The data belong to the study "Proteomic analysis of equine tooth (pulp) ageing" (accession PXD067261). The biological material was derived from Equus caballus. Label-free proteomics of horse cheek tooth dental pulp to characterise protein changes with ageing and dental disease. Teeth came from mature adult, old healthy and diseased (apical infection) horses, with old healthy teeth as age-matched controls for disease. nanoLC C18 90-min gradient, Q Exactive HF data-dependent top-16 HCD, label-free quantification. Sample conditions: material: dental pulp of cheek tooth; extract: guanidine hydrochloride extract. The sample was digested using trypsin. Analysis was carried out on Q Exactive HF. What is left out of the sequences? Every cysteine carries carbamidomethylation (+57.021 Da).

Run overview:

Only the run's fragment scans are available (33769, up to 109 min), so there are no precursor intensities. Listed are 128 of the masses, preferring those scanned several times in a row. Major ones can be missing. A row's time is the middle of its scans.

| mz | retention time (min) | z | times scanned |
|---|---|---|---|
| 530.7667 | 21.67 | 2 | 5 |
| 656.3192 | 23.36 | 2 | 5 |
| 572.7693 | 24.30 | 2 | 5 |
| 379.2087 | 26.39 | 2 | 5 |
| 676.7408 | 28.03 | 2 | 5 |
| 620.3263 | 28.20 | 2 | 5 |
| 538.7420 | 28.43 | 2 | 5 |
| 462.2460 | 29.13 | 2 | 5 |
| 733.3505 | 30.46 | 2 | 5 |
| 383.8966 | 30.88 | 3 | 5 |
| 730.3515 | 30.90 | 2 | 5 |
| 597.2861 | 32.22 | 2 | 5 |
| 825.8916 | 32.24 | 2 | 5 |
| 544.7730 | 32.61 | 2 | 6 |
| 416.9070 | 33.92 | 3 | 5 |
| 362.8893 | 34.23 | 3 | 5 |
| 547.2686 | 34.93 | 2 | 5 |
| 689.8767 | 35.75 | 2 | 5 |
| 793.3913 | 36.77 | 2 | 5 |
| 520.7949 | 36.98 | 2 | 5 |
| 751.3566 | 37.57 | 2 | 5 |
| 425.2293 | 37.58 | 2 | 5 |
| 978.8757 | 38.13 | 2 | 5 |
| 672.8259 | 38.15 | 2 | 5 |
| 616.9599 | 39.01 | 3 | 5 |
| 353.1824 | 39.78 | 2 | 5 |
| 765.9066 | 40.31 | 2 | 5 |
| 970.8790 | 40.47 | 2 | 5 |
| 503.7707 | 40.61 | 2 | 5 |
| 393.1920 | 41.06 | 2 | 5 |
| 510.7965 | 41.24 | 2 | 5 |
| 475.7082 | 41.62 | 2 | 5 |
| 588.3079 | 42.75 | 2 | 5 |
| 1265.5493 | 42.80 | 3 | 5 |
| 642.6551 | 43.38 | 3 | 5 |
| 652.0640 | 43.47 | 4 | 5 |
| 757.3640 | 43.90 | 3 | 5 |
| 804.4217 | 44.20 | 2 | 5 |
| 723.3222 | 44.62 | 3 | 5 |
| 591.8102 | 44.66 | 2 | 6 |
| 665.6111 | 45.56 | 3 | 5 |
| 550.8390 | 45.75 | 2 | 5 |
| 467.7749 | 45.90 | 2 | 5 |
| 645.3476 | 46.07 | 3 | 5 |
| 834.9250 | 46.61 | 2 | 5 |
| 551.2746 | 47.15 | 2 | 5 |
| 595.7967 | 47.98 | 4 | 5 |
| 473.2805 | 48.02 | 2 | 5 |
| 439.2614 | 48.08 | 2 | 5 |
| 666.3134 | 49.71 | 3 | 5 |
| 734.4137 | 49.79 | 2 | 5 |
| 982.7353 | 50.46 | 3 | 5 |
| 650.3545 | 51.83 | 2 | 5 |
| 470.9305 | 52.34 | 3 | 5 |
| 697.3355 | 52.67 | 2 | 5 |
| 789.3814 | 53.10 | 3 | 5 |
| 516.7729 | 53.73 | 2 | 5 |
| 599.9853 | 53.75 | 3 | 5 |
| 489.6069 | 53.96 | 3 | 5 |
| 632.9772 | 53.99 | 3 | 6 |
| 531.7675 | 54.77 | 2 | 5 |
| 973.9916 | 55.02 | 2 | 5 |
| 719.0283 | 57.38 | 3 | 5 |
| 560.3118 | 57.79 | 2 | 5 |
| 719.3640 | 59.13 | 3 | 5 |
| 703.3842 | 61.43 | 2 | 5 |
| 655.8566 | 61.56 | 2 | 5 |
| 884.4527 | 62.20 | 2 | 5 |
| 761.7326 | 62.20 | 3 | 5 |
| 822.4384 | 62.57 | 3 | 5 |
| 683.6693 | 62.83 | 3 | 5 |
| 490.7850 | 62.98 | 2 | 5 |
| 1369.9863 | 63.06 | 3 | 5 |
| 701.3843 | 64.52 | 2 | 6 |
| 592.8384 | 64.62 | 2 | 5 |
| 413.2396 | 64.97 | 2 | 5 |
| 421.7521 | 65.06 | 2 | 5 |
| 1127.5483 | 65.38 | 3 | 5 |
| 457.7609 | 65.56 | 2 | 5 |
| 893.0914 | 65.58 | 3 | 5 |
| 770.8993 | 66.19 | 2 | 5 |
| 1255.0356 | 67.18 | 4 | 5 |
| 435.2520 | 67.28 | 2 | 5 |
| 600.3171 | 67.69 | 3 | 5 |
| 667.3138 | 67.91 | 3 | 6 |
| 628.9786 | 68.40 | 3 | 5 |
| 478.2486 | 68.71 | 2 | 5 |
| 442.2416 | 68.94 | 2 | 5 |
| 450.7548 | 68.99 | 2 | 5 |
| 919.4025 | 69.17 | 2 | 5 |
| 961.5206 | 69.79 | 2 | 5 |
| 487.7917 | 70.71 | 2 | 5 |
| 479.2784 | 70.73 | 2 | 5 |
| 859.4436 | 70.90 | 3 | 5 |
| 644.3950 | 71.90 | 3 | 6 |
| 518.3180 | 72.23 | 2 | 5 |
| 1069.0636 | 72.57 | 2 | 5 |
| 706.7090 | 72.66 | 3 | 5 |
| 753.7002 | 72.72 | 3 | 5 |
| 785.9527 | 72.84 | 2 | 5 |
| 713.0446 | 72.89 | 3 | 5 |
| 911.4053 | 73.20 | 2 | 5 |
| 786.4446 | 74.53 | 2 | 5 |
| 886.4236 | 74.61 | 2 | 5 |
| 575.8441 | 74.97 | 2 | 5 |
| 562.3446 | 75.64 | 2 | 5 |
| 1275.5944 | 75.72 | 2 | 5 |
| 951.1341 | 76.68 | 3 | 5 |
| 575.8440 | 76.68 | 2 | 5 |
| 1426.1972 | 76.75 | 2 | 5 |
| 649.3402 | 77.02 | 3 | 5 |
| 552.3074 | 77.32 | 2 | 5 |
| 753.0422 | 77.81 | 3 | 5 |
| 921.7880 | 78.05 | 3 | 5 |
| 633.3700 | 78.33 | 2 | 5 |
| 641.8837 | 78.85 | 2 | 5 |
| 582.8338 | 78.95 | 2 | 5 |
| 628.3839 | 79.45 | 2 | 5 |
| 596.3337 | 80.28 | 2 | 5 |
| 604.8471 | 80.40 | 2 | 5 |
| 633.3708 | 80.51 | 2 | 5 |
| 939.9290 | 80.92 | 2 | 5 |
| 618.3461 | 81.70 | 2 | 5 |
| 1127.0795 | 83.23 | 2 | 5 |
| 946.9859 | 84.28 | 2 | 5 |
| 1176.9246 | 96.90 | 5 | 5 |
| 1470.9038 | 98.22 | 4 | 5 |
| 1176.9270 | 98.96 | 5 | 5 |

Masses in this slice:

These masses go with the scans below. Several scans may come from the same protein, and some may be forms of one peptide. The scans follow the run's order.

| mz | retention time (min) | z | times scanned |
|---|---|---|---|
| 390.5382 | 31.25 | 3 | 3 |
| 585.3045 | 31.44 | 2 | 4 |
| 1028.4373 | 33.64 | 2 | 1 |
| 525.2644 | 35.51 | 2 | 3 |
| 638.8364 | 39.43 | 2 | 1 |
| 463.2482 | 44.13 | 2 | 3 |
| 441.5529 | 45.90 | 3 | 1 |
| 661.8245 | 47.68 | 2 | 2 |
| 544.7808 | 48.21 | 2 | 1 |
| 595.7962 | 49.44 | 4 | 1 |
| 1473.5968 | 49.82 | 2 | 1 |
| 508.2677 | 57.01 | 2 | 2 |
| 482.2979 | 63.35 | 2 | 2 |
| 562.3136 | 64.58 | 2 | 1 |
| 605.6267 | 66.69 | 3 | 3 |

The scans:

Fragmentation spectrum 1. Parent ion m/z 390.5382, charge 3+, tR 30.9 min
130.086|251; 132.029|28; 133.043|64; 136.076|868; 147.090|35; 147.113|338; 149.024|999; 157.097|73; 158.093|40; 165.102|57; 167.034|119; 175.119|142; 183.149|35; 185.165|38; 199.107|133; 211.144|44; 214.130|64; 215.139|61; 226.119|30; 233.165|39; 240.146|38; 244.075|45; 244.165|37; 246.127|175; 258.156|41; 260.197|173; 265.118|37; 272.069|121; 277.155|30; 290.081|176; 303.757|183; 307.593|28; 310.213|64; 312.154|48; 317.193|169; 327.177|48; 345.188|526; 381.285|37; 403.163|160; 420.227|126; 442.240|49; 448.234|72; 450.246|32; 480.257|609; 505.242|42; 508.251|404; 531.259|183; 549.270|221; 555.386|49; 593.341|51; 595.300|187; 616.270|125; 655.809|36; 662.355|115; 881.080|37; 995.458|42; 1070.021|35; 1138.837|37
Ions assigned: y1 = 147.113, y2 = 260.197, y3 = 420.227, y4 = 549.270, y5 = 662.355, b2 = 258.156, b3 = 345.188, b4 = 508.251, y1-NH3 = 130.086, y4-H2O = 531.259, b2-H2O = 240.146, b3-H2O = 327.177, a3 = 317.193, a4 = 480.257, int(EC-H2O) = 272.069, int(YL) = 277.155, int(EC) = 290.081, int(LEC) = 403.163, imm. C(cam) = 133.043, imm. Y = 136.076
Match: RTSYLECIK
ID confidence: secure
Source protein: Serotransferrin (TF, P27425)

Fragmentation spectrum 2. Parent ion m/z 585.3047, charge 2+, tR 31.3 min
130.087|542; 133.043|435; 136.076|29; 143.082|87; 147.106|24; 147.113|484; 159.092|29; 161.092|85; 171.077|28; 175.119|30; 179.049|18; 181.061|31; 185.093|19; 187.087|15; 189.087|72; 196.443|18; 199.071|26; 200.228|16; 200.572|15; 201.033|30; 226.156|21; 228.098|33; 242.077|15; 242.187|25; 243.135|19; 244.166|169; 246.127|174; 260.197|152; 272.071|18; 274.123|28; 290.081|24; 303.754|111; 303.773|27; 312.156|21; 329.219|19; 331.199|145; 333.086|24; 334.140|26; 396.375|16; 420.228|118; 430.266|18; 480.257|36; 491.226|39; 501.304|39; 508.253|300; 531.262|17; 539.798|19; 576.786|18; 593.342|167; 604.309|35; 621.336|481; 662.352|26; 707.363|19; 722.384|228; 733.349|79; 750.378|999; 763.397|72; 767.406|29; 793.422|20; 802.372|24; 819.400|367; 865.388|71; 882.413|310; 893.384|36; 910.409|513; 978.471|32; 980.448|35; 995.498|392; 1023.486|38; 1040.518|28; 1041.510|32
Same neutral mass as scan 1, at another charge and at about the same time. The peaks in common include that scan's b4, y1, y2, y3 and y5.
Ions assigned: y1 = 147.113, y2 = 260.197, y3 = 420.228, y5 = 662.352, b4 = 508.253, b5 = 621.336, b6 = 750.378, b7 = 910.409, b8 = 1023.486, y1-NH3 = 130.087, y2-H2O = 242.187, y4-H2O = 531.262, b4-NH3 = 491.226, b5-NH3 = 604.309, b6-NH3 = 733.349, b7-NH3 = 893.384, a4 = 480.257, a5 = 593.342, a6 = 722.384, a7 = 882.413, a8 = 995.498, parent-NH3²⁺ = 576.786, int(TS-CO) = 161.092, int(TS-H2O) = 171.077, int(TS) = 189.087, int(LE) = 243.135, int(CI-CO) = 246.127, int(EC-H2O) = 272.071, int(CI) = 274.123, int(EC) = 290.081, imm. C(cam) = 133.043, imm. Y = 136.076
Match: RTSYLECIK
ID confidence: secure
Source protein: Serotransferrin (TF, P27425)

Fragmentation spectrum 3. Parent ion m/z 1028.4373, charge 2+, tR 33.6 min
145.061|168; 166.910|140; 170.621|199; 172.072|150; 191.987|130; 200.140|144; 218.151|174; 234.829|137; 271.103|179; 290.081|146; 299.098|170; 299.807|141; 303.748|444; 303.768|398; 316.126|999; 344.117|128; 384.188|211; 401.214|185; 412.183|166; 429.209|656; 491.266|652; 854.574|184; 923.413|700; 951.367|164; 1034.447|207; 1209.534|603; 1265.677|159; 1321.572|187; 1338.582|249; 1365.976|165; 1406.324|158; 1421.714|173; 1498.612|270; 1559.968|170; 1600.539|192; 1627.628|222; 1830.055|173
Ions assigned: y2 = 218.151, y4 = 491.266, y8 = 923.413, y11 = 1209.534, y12 = 1338.582, y13 = 1498.612, b2 = 145.061, b4 = 316.126, b5 = 429.209, y2-H2O = 200.140, y9-NH3 = 1034.447, y12-NH3 = 1321.572, b4-NH3 = 299.098, b5-NH3 = 412.183, a5 = 401.214, int(GN) = 172.072, int(EC) = 290.081
Match: SGGNIECESAQSTEDCIAK
ID confidence: secure
Source protein: Serotransferrin (TF, P27425)

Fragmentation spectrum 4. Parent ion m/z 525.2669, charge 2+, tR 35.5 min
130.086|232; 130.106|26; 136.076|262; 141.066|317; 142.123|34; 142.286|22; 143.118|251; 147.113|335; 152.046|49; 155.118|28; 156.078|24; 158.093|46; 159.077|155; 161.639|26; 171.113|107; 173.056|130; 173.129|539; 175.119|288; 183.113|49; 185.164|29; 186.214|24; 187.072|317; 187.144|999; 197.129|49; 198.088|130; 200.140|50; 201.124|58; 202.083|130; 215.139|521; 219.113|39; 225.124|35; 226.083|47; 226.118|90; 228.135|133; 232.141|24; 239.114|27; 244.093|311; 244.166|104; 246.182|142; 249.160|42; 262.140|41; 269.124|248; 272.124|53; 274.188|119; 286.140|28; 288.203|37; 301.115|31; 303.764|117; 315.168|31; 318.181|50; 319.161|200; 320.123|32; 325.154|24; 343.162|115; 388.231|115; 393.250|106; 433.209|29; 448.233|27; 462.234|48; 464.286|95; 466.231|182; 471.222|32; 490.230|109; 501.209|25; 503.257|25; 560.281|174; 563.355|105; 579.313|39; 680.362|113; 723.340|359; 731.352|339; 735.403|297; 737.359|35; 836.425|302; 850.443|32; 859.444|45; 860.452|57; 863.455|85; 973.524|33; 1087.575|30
Ions assigned: y1 = 147.113, y2 = 246.182, y3 = 393.250, y4 = 464.286, y5 = 563.355, y7 = 735.403, y9 = 863.455, b2 = 187.072, b3 = 244.093, y1-NH3 = 130.086, b3-H2O = 226.083, a2 = 159.077, int(GDV) = 272.124, int(DVA) = 286.140, int(DGAG) = 301.115, int(VAF) = 318.181, int(AGDV) = 343.162, int(DVAF) = 433.209
Match: ADGAGDVAFVK
ID confidence: secure
Source protein: Serotransferrin (TF, P27425)

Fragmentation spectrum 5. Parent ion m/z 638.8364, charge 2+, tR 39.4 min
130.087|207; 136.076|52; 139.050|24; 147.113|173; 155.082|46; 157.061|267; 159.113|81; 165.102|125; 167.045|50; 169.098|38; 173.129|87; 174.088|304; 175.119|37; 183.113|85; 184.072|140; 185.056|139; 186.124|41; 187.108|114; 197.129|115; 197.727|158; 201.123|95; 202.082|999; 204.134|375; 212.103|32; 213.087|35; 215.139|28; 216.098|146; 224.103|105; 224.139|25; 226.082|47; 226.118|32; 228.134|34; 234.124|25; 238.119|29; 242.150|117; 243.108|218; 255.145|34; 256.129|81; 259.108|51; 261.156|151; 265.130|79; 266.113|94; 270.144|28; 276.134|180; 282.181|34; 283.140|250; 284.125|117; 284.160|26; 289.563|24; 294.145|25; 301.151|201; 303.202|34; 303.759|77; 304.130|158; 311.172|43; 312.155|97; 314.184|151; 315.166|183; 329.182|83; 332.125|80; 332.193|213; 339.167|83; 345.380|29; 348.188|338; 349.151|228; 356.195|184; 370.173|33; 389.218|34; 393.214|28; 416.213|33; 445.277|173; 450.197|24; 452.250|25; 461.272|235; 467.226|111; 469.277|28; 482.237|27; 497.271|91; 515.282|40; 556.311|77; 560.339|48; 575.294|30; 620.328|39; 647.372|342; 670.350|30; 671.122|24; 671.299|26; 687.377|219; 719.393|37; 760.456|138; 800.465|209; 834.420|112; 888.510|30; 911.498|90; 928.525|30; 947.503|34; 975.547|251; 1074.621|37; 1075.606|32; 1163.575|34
Ions assigned: y1 = 147.113, y2 = 204.134, y3 = 332.193, y4 = 445.277, y6 = 687.377, y7 = 800.465, y8 = 928.525, b2 = 202.082, b3 = 349.151, y1-NH3 = 130.087, y2-H2O = 186.124, y2-NH3 = 187.108, y3-H2O = 314.184, y3-NH3 = 315.166, y5-NH3 = 556.311, y6-NH3 = 670.350, y8-NH3 = 911.498, b2-H2O = 184.072, b2-NH3 = 185.056, b3-NH3 = 332.125, a2 = 174.088, int(QLN) = 356.195, int(FQL) = 389.218, int(LNQL) = 469.277
Match: SNFQLNQLQGK
ID confidence: secure
Source protein: Serotransferrin (TF, P27425)

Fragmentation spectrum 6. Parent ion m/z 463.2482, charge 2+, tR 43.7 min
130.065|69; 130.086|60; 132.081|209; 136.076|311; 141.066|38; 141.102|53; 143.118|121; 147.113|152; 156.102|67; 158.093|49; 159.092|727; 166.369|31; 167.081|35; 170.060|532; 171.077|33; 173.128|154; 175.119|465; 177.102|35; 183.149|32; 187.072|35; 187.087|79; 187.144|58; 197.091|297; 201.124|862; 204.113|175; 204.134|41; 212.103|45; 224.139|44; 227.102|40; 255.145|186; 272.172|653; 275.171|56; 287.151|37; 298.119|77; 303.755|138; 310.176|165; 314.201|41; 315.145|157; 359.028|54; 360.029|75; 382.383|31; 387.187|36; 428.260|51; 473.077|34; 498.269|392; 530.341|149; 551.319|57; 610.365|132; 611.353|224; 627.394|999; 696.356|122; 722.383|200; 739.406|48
Ions assigned: y1 = 175.119, y2 = 272.172, y4 = 498.269, y5 = 611.353, y6 = 739.406, b2 = 315.145, y1-NH3 = 158.093, y2-NH3 = 255.145, y6-NH3 = 722.383, b2-NH3 = 298.119, a2 = 287.151, imm. W = 159.092
Match: WQLPEPR
ID confidence: secure
Source protein: Serotransferrin (TF, P27425)

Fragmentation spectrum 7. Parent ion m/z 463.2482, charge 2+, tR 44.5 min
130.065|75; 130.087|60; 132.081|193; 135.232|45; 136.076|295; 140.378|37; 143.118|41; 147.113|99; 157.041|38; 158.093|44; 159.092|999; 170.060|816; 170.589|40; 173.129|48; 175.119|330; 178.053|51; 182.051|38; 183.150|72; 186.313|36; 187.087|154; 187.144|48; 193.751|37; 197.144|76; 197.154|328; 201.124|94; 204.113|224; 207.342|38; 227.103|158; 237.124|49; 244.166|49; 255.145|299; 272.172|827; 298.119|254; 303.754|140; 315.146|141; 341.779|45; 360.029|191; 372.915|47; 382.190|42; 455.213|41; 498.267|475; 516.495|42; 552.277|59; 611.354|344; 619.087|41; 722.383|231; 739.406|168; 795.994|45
Same precursor as scan 6. Shared peaks include that scan's b2, y1, y2, y4, y5 and y6.
Ions assigned: y1 = 175.119, y2 = 272.172, y4 = 498.267, y5 = 611.354, y6 = 739.406, b2 = 315.146, y1-NH3 = 158.093, y2-NH3 = 255.145, y6-NH3 = 722.383, b2-NH3 = 298.119, int(PE) = 227.103, imm. W = 159.092
Match: WQLPEPR
ID confidence: secure
Source protein: Serotransferrin (TF, P27425)

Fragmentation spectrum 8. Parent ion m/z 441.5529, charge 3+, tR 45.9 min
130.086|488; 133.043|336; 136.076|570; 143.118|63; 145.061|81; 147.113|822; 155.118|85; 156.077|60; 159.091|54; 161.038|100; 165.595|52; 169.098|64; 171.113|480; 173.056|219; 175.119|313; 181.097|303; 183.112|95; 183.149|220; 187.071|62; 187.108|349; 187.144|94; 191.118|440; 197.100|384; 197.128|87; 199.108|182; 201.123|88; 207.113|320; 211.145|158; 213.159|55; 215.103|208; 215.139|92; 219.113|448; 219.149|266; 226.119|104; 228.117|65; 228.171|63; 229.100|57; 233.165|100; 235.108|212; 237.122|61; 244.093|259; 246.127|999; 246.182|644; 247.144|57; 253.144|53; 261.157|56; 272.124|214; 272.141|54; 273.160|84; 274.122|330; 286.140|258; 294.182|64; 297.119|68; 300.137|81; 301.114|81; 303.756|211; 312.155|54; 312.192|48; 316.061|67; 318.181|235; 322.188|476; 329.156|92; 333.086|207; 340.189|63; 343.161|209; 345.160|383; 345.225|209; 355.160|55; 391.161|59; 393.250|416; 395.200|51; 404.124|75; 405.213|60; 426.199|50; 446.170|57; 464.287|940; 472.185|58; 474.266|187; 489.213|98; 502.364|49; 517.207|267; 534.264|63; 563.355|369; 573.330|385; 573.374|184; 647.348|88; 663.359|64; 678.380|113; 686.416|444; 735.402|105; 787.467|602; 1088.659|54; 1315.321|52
Compared with scan 4, the neutral mass is about 273.12 Da heavier. Shared peaks include that scan's y1, y2, y3, y4, y5 and y7. Shifted by that mass: that scan's b3 to 517.207 (b5 here).
Ions assigned: y1 = 147.113, y2 = 246.182, y3 = 393.250, y3²⁺ = 197.128, y4 = 464.287, y5 = 563.355, y6 = 678.380, y7 = 735.402, b2 = 274.122, b3 = 345.160, b5 = 517.207, y1-NH3 = 130.086, y2-H2O = 228.171, a1 = 133.043, a2 = 246.127, a5 = 489.213, int(ADG) = 244.093, int(GDV) = 272.124, int(DVA) = 286.140, int(DGAG) = 301.114, int(VAF) = 318.181, int(AGDV) = 343.161
Match: CLADGAGDVAFVK
ID confidence: secure
Source protein: Serotransferrin (TF, P27425)

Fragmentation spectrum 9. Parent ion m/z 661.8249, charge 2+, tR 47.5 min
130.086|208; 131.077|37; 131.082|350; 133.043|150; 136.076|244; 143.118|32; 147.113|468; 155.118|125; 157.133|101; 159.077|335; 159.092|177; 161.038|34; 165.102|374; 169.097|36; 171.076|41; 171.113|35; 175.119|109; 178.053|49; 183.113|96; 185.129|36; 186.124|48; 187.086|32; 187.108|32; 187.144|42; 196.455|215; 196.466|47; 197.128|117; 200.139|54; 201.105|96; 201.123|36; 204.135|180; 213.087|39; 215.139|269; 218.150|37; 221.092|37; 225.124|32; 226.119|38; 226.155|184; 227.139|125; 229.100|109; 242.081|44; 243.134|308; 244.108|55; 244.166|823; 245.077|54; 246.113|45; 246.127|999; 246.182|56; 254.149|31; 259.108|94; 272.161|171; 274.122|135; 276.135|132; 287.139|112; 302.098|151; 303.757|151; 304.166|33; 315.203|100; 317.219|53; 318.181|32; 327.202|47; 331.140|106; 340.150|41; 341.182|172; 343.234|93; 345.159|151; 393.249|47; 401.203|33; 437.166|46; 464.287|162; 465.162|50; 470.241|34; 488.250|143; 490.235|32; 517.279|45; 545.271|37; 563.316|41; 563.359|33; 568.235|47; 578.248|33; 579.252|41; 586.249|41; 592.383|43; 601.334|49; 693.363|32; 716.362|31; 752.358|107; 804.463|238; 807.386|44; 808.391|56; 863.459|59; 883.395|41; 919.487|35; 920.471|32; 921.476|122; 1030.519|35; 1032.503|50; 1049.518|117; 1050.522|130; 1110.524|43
Same neutral mass as scan 8, in a different charge state, but 2 min later. The peaks in common include scan 8's b2, b3, y1, y2, y3, y4 and y5.
Ions assigned: y1 = 147.113, y2 = 246.182, y3 = 393.249, y4 = 464.287, y5 = 563.359, y9 = 863.459, y11 = 1049.518, b2 = 274.122, b3 = 345.159, y1-NH3 = 130.086, y11-NH3 = 1032.503, a1 = 133.043, a2 = 246.127, int(VAF) = 318.181, y11+i = 1050.522
Match: CLADGAGDVAFVK
ID confidence: secure
Source protein: Serotransferrin (TF, P27425)

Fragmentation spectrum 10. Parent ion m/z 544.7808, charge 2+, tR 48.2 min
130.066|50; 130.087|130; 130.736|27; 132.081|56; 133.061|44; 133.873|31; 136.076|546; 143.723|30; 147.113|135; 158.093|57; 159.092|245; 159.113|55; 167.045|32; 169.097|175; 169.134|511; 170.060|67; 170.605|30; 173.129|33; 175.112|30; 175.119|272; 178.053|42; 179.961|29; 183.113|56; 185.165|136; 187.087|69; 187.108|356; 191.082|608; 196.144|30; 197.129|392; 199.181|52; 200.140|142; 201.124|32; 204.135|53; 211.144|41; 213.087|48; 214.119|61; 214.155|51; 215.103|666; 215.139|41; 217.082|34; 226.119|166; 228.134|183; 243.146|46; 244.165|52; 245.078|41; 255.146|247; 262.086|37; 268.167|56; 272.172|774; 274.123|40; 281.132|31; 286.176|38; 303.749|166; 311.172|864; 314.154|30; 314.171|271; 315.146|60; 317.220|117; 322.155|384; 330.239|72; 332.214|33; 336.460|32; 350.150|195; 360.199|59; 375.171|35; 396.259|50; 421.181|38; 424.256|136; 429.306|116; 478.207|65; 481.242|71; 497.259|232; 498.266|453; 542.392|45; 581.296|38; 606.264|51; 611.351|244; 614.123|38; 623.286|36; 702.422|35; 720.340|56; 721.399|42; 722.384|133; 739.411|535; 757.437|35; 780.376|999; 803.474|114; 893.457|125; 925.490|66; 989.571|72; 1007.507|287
Relative to scan 6, the neutral mass is about 163.07 Da heavier. Recurring here: that scan's y1, y2, y4, y5 and y6. Shifted by that mass: that scan's b2 to 478.207 (b3 here).
Ions assigned: y1 = 175.119, y2 = 272.172, y4 = 498.266, y5 = 611.351, y6 = 739.411, y7 = 925.490, b2 = 350.150, b3 = 478.207, y1-NH3 = 158.093, y2-NH3 = 255.146, y4-NH3 = 481.242, y6-H2O = 721.399, y6-NH3 = 722.384, a2 = 322.155, imm. Y = 136.076, imm. W = 159.092
Match: YWQLPEPR
ID confidence: secure
Source protein: Serotransferrin (TF, P27425)

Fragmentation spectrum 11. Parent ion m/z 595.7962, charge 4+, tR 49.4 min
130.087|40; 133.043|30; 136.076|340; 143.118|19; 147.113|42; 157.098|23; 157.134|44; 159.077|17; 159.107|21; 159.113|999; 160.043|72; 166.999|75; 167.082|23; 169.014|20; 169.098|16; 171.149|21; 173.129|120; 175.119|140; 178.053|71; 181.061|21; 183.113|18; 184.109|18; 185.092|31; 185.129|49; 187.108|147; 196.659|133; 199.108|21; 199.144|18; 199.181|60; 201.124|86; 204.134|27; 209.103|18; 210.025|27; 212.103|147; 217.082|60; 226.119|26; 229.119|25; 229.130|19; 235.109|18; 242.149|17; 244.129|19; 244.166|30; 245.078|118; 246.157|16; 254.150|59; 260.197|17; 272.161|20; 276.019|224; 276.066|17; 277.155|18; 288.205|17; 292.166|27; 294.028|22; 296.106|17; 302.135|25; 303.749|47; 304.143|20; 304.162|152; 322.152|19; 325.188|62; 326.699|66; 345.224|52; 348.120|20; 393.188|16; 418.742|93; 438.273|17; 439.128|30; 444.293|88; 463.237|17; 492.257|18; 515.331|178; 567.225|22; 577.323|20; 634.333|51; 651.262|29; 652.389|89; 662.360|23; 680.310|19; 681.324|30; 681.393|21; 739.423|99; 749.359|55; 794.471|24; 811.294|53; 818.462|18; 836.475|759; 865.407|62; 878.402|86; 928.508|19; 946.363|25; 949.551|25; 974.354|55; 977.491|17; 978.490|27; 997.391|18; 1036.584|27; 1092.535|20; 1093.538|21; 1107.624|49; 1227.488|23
Ions assigned: y1 = 175.119, y2 = 246.157, y3 = 345.224, y4 = 444.293, y5 = 515.331, y6 = 652.389, y6²⁺ = 326.699, y7 = 739.423, y8 = 836.475, y8²⁺ = 418.742, y9 = 949.551, y10 = 1036.584, y11 = 1107.624, b2 = 187.108, b3 = 302.135, b8 = 997.391, y2-NH3 = 229.130, y8-H2O = 818.462, b2-H2O = 169.098, a2 = 159.113, int(PS-CO) = 157.098, int(LA-CO) = 157.134, int(AS) = 159.077, int(PS-H2O) = 167.082, int(VV-CO) = 171.149, int(SI-CO) = 173.129, int(SI-H2O) = 183.113, int(PS) = 185.092, int(LA) = 185.129, int(VV) = 199.144, int(SI) = 201.124, int(HA) = 209.103, int(DE-CO) = 217.082, int(KD) = 244.129, int(DE) = 245.078, int(LAS-H2O) = 254.150, int(LAS) = 272.161, int(DC) = 276.066, int(YL) = 277.155, int(YK) = 292.166, int(PSH-H2O) = 304.143, int(PSH) = 322.152, int(PSHA) = 393.188, int(DCY) = 439.128, int(PSHAV) = 492.257, int(YKDC) = 567.225, imm. C(cam) = 133.043, imm. Y = 136.076
Match: SVDEYKDCYLASIPSHAVVAR
ID confidence: secure
Source protein: Serotransferrin (TF, P27425)

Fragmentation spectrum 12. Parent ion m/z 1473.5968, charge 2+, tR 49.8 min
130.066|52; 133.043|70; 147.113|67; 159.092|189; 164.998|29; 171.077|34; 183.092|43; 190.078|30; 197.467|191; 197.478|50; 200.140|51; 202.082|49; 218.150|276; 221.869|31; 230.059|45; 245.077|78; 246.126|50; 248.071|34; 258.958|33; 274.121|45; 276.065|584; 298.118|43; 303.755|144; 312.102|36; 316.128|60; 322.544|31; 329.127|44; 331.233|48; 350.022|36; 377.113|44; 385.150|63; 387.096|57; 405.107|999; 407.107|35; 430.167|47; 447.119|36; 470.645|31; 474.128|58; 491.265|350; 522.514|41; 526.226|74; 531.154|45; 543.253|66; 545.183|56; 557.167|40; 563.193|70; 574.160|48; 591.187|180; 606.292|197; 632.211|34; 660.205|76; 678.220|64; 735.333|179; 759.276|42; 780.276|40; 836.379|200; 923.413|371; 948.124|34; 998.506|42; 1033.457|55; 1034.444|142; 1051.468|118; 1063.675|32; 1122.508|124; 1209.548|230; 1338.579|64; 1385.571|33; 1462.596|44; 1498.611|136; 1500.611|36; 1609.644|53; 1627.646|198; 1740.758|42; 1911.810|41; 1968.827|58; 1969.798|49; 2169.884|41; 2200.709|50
Relative to scan 3, this peptide measures about 890.32 Da heavier. Recurring here: that scan's y2, y4, y8, y11, y12 and y13.
Ions assigned: y1 = 147.113, y2 = 218.150, y3 = 331.233, y4 = 491.265, y5 = 606.292, y6 = 735.333, y7 = 836.379, y8 = 923.413, y9 = 1051.468, y10 = 1122.508, y11 = 1209.548, y12 = 1338.579, y13 = 1498.611, y14 = 1627.646, y15 = 1740.758, y17 = 1911.810, y18 = 1968.827, y20 = 2169.884, b2 = 276.065, b3 = 405.107, b4 = 591.187, b5 = 678.220, y2-H2O = 200.140, y9-H2O = 1033.457, y9-NH3 = 1034.444, y14-H2O = 1609.644, b3-H2O = 387.096, b5-H2O = 660.205, b6-H2O = 759.276, a1 = 133.043, a2 = 248.071, a3 = 377.113, a4 = 563.193, int(NS) = 202.082, int(DE) = 245.077, int(WS) = 274.121, int(EW-H2O) = 298.118, int(EW) = 316.128, imm. W = 159.092
Match: CDEWSVNSGGNIECESAQSTEDCIAK
ID confidence: secure
Source protein: Serotransferrin (TF, P27425)

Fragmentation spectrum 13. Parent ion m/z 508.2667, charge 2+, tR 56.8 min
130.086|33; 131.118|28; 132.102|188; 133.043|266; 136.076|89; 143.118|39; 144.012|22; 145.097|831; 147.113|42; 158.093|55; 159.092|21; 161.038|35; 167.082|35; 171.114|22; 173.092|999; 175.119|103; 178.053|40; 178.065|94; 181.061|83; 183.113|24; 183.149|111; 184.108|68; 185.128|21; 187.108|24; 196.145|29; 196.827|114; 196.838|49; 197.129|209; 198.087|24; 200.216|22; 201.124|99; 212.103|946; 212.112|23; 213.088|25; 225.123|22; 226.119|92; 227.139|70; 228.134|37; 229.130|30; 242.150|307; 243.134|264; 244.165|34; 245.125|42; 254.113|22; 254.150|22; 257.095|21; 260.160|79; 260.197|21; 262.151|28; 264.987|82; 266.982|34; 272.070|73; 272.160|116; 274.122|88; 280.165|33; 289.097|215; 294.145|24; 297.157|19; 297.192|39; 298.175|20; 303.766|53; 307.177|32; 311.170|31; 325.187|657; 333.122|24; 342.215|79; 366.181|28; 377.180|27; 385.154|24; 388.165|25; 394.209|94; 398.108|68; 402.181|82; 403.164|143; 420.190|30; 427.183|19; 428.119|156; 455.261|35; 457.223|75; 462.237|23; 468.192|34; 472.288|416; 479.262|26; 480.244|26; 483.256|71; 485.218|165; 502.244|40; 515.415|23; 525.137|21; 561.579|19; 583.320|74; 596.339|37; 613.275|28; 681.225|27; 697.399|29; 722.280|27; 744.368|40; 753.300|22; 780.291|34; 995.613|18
Ions assigned: y1 = 132.102, y2 = 260.160, y3 = 420.190, y6 = 744.368, b2 = 173.092, b3 = 272.160, b5 = 483.256, b6 = 596.339, y2-H2O = 242.150, y2-NH3 = 243.134, y3-H2O = 402.181, y3-NH3 = 403.164, b3-H2O = 254.150, a2 = 145.097, a3 = 244.165, a5 = 455.261, int(VPN) = 311.170, int(PNL) = 325.187, int(NLC) = 388.165, int(PNLC) = 485.218, int(PNLCQ) = 613.275, imm. C(cam) = 133.043
Match: TAVPNLCQL
ID confidence: secure
Source protein: Serotransferrin (TF, P27425)

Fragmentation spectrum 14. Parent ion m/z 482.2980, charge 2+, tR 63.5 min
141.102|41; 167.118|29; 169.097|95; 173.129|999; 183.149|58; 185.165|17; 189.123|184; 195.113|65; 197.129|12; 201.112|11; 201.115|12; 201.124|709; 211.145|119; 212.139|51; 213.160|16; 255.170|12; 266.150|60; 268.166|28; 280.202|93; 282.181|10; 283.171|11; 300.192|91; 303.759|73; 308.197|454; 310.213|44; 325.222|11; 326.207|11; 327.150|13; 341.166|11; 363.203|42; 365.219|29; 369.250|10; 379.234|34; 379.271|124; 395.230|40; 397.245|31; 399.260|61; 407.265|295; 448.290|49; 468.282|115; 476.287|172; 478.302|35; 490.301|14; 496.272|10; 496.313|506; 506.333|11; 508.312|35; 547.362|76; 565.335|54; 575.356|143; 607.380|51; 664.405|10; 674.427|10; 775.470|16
Ions assigned: y2 = 189.123, y4 = 399.260, y5 = 496.313, y7 = 664.405, b2 = 201.124, b3 = 300.192, b4 = 397.245, b5 = 468.282, b6 = 565.335, b8 = 775.470, b3-H2O = 282.181, b4-H2O = 379.234, a2 = 173.129, a4 = 369.250, int(PA-CO) = 141.102, int(PP-CO) = 167.118, int(PA) = 169.097, int(PL-CO) = 183.149, int(IV-CO) = 185.165, int(PP) = 195.113, int(VP) = 197.129, int(PL) = 211.145, int(IV) = 213.160, int(PAP) = 266.150, int(VPA) = 268.166, int(PPL) = 308.197, int(IVP) = 310.213, int(PAPP) = 363.203, int(VPAP) = 365.219, int(PPLV) = 407.265, int(PAPPL) = 476.287, int(PAPPLV) = 575.356
Match: SIVPAPPLVA
ID confidence: secure
Source protein: Serotransferrin (TF, P27425)

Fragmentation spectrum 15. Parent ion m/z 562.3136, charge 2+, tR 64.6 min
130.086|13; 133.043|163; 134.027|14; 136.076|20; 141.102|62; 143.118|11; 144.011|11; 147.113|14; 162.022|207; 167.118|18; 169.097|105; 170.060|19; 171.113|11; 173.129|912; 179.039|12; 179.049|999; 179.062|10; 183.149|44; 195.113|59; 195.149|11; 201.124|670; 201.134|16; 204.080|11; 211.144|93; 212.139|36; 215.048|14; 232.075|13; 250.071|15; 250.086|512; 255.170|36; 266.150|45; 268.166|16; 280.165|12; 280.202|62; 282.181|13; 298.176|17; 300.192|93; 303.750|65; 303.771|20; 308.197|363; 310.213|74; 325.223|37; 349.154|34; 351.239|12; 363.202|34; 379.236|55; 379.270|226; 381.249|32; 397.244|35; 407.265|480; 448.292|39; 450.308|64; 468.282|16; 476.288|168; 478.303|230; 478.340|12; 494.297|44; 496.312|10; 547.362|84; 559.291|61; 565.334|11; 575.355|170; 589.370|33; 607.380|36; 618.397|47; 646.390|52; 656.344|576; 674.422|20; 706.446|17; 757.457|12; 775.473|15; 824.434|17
Relative to scan 14, this peptide measures about 160.03 Da heavier. Recurring here: that scan's b2, b3, b4, b5, b6 and b8. Moved by the same mass: that scan's y2 to 349.154 (y3 here), y4 to 559.291 (y5 here), y5 to 656.344 (y6 here), y7 to 824.434 (y8 here).
Ions assigned: y1 = 179.049, y2 = 250.086, y3 = 349.154, y5 = 559.291, y6 = 656.344, y8 = 824.434, b2 = 201.124, b3 = 300.192, b4 = 397.244, b5 = 468.282, b6 = 565.334, b8 = 775.473, y2-H2O = 232.075, b3-H2O = 282.181, b4-H2O = 379.236, b8-H2O = 757.457, a2 = 173.129, int(PA-CO) = 141.102, int(VA-CO) = 143.118, int(PP-CO) = 167.118, int(PA) = 169.097, int(VA) = 171.113, int(PL-CO) = 183.149, int(PP) = 195.113, int(PL) = 211.144, int(PAP) = 266.150, int(VPA) = 268.166, int(PPL) = 308.197, int(IVP) = 310.213, int(PAPP) = 363.202, int(IVPA) = 381.249, int(PPLV) = 407.265, int(PAPPL) = 476.288, int(PPLVA) = 478.303, int(PAPPLV) = 575.355, imm. C(cam) = 133.043
Match: SIVPAPPLVAC
ID confidence: secure
Source protein: Serotransferrin (TF, P27425)

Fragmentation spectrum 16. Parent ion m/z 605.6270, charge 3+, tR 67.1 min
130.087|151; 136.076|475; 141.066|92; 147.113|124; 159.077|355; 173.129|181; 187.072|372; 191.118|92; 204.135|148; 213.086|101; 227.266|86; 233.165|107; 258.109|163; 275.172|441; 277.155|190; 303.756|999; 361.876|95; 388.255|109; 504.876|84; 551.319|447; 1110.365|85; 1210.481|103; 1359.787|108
Ions assigned: y1 = 147.113, y2 = 204.135, y3 = 275.172, y4 = 388.255, y5 = 551.319, b2 = 187.072, b3 = 258.109, y1-NH3 = 130.087, a2 = 159.077, int(IY) = 277.155, imm. Y = 136.076
Match: GEADAMSLDGGFIYIAGK
ID confidence: probable
Source protein: Serotransferrin (TF, P27425)

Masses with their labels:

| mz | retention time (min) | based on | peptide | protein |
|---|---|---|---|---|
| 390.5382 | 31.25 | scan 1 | RTSYLECIK | TF |
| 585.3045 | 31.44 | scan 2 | RTSYLECIK | TF |
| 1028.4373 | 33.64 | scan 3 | SGGNIECESAQSTEDCIAK | TF |
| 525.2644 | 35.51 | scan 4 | ADGAGDVAFVK | TF |
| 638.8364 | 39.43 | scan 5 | SNFQLNQLQGK | TF |
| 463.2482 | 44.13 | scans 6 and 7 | WQLPEPR | TF |
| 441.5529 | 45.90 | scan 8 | CLADGAGDVAFVK | TF |
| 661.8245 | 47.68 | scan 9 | CLADGAGDVAFVK | TF |
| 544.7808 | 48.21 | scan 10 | YWQLPEPR | TF |
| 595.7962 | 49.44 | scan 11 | SVDEYKDCYLASIPSHAVVAR | TF |
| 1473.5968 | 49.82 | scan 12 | CDEWSVNSGGNIECESAQSTEDCIAK | TF |
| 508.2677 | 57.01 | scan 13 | TAVPNLCQL | TF |
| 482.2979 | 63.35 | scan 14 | SIVPAPPLVA | TF |
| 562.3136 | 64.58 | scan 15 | SIVPAPPLVAC | TF |
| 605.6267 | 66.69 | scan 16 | GEADAMSLDGGFIYIAGK | TF |

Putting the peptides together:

- Scans 1, 2, 3, 4, 5, 6, 7, 8, 9, 10, 11, 12, 13, 14, 15 and 16: 13 peptides of Serotransferrin (TF, P27425). These scans cover residues 45-55, 58-66, 121-131, 152-159, 181-189, 215-227, 255-275, 376-401 and 405-422 of its 706 residues.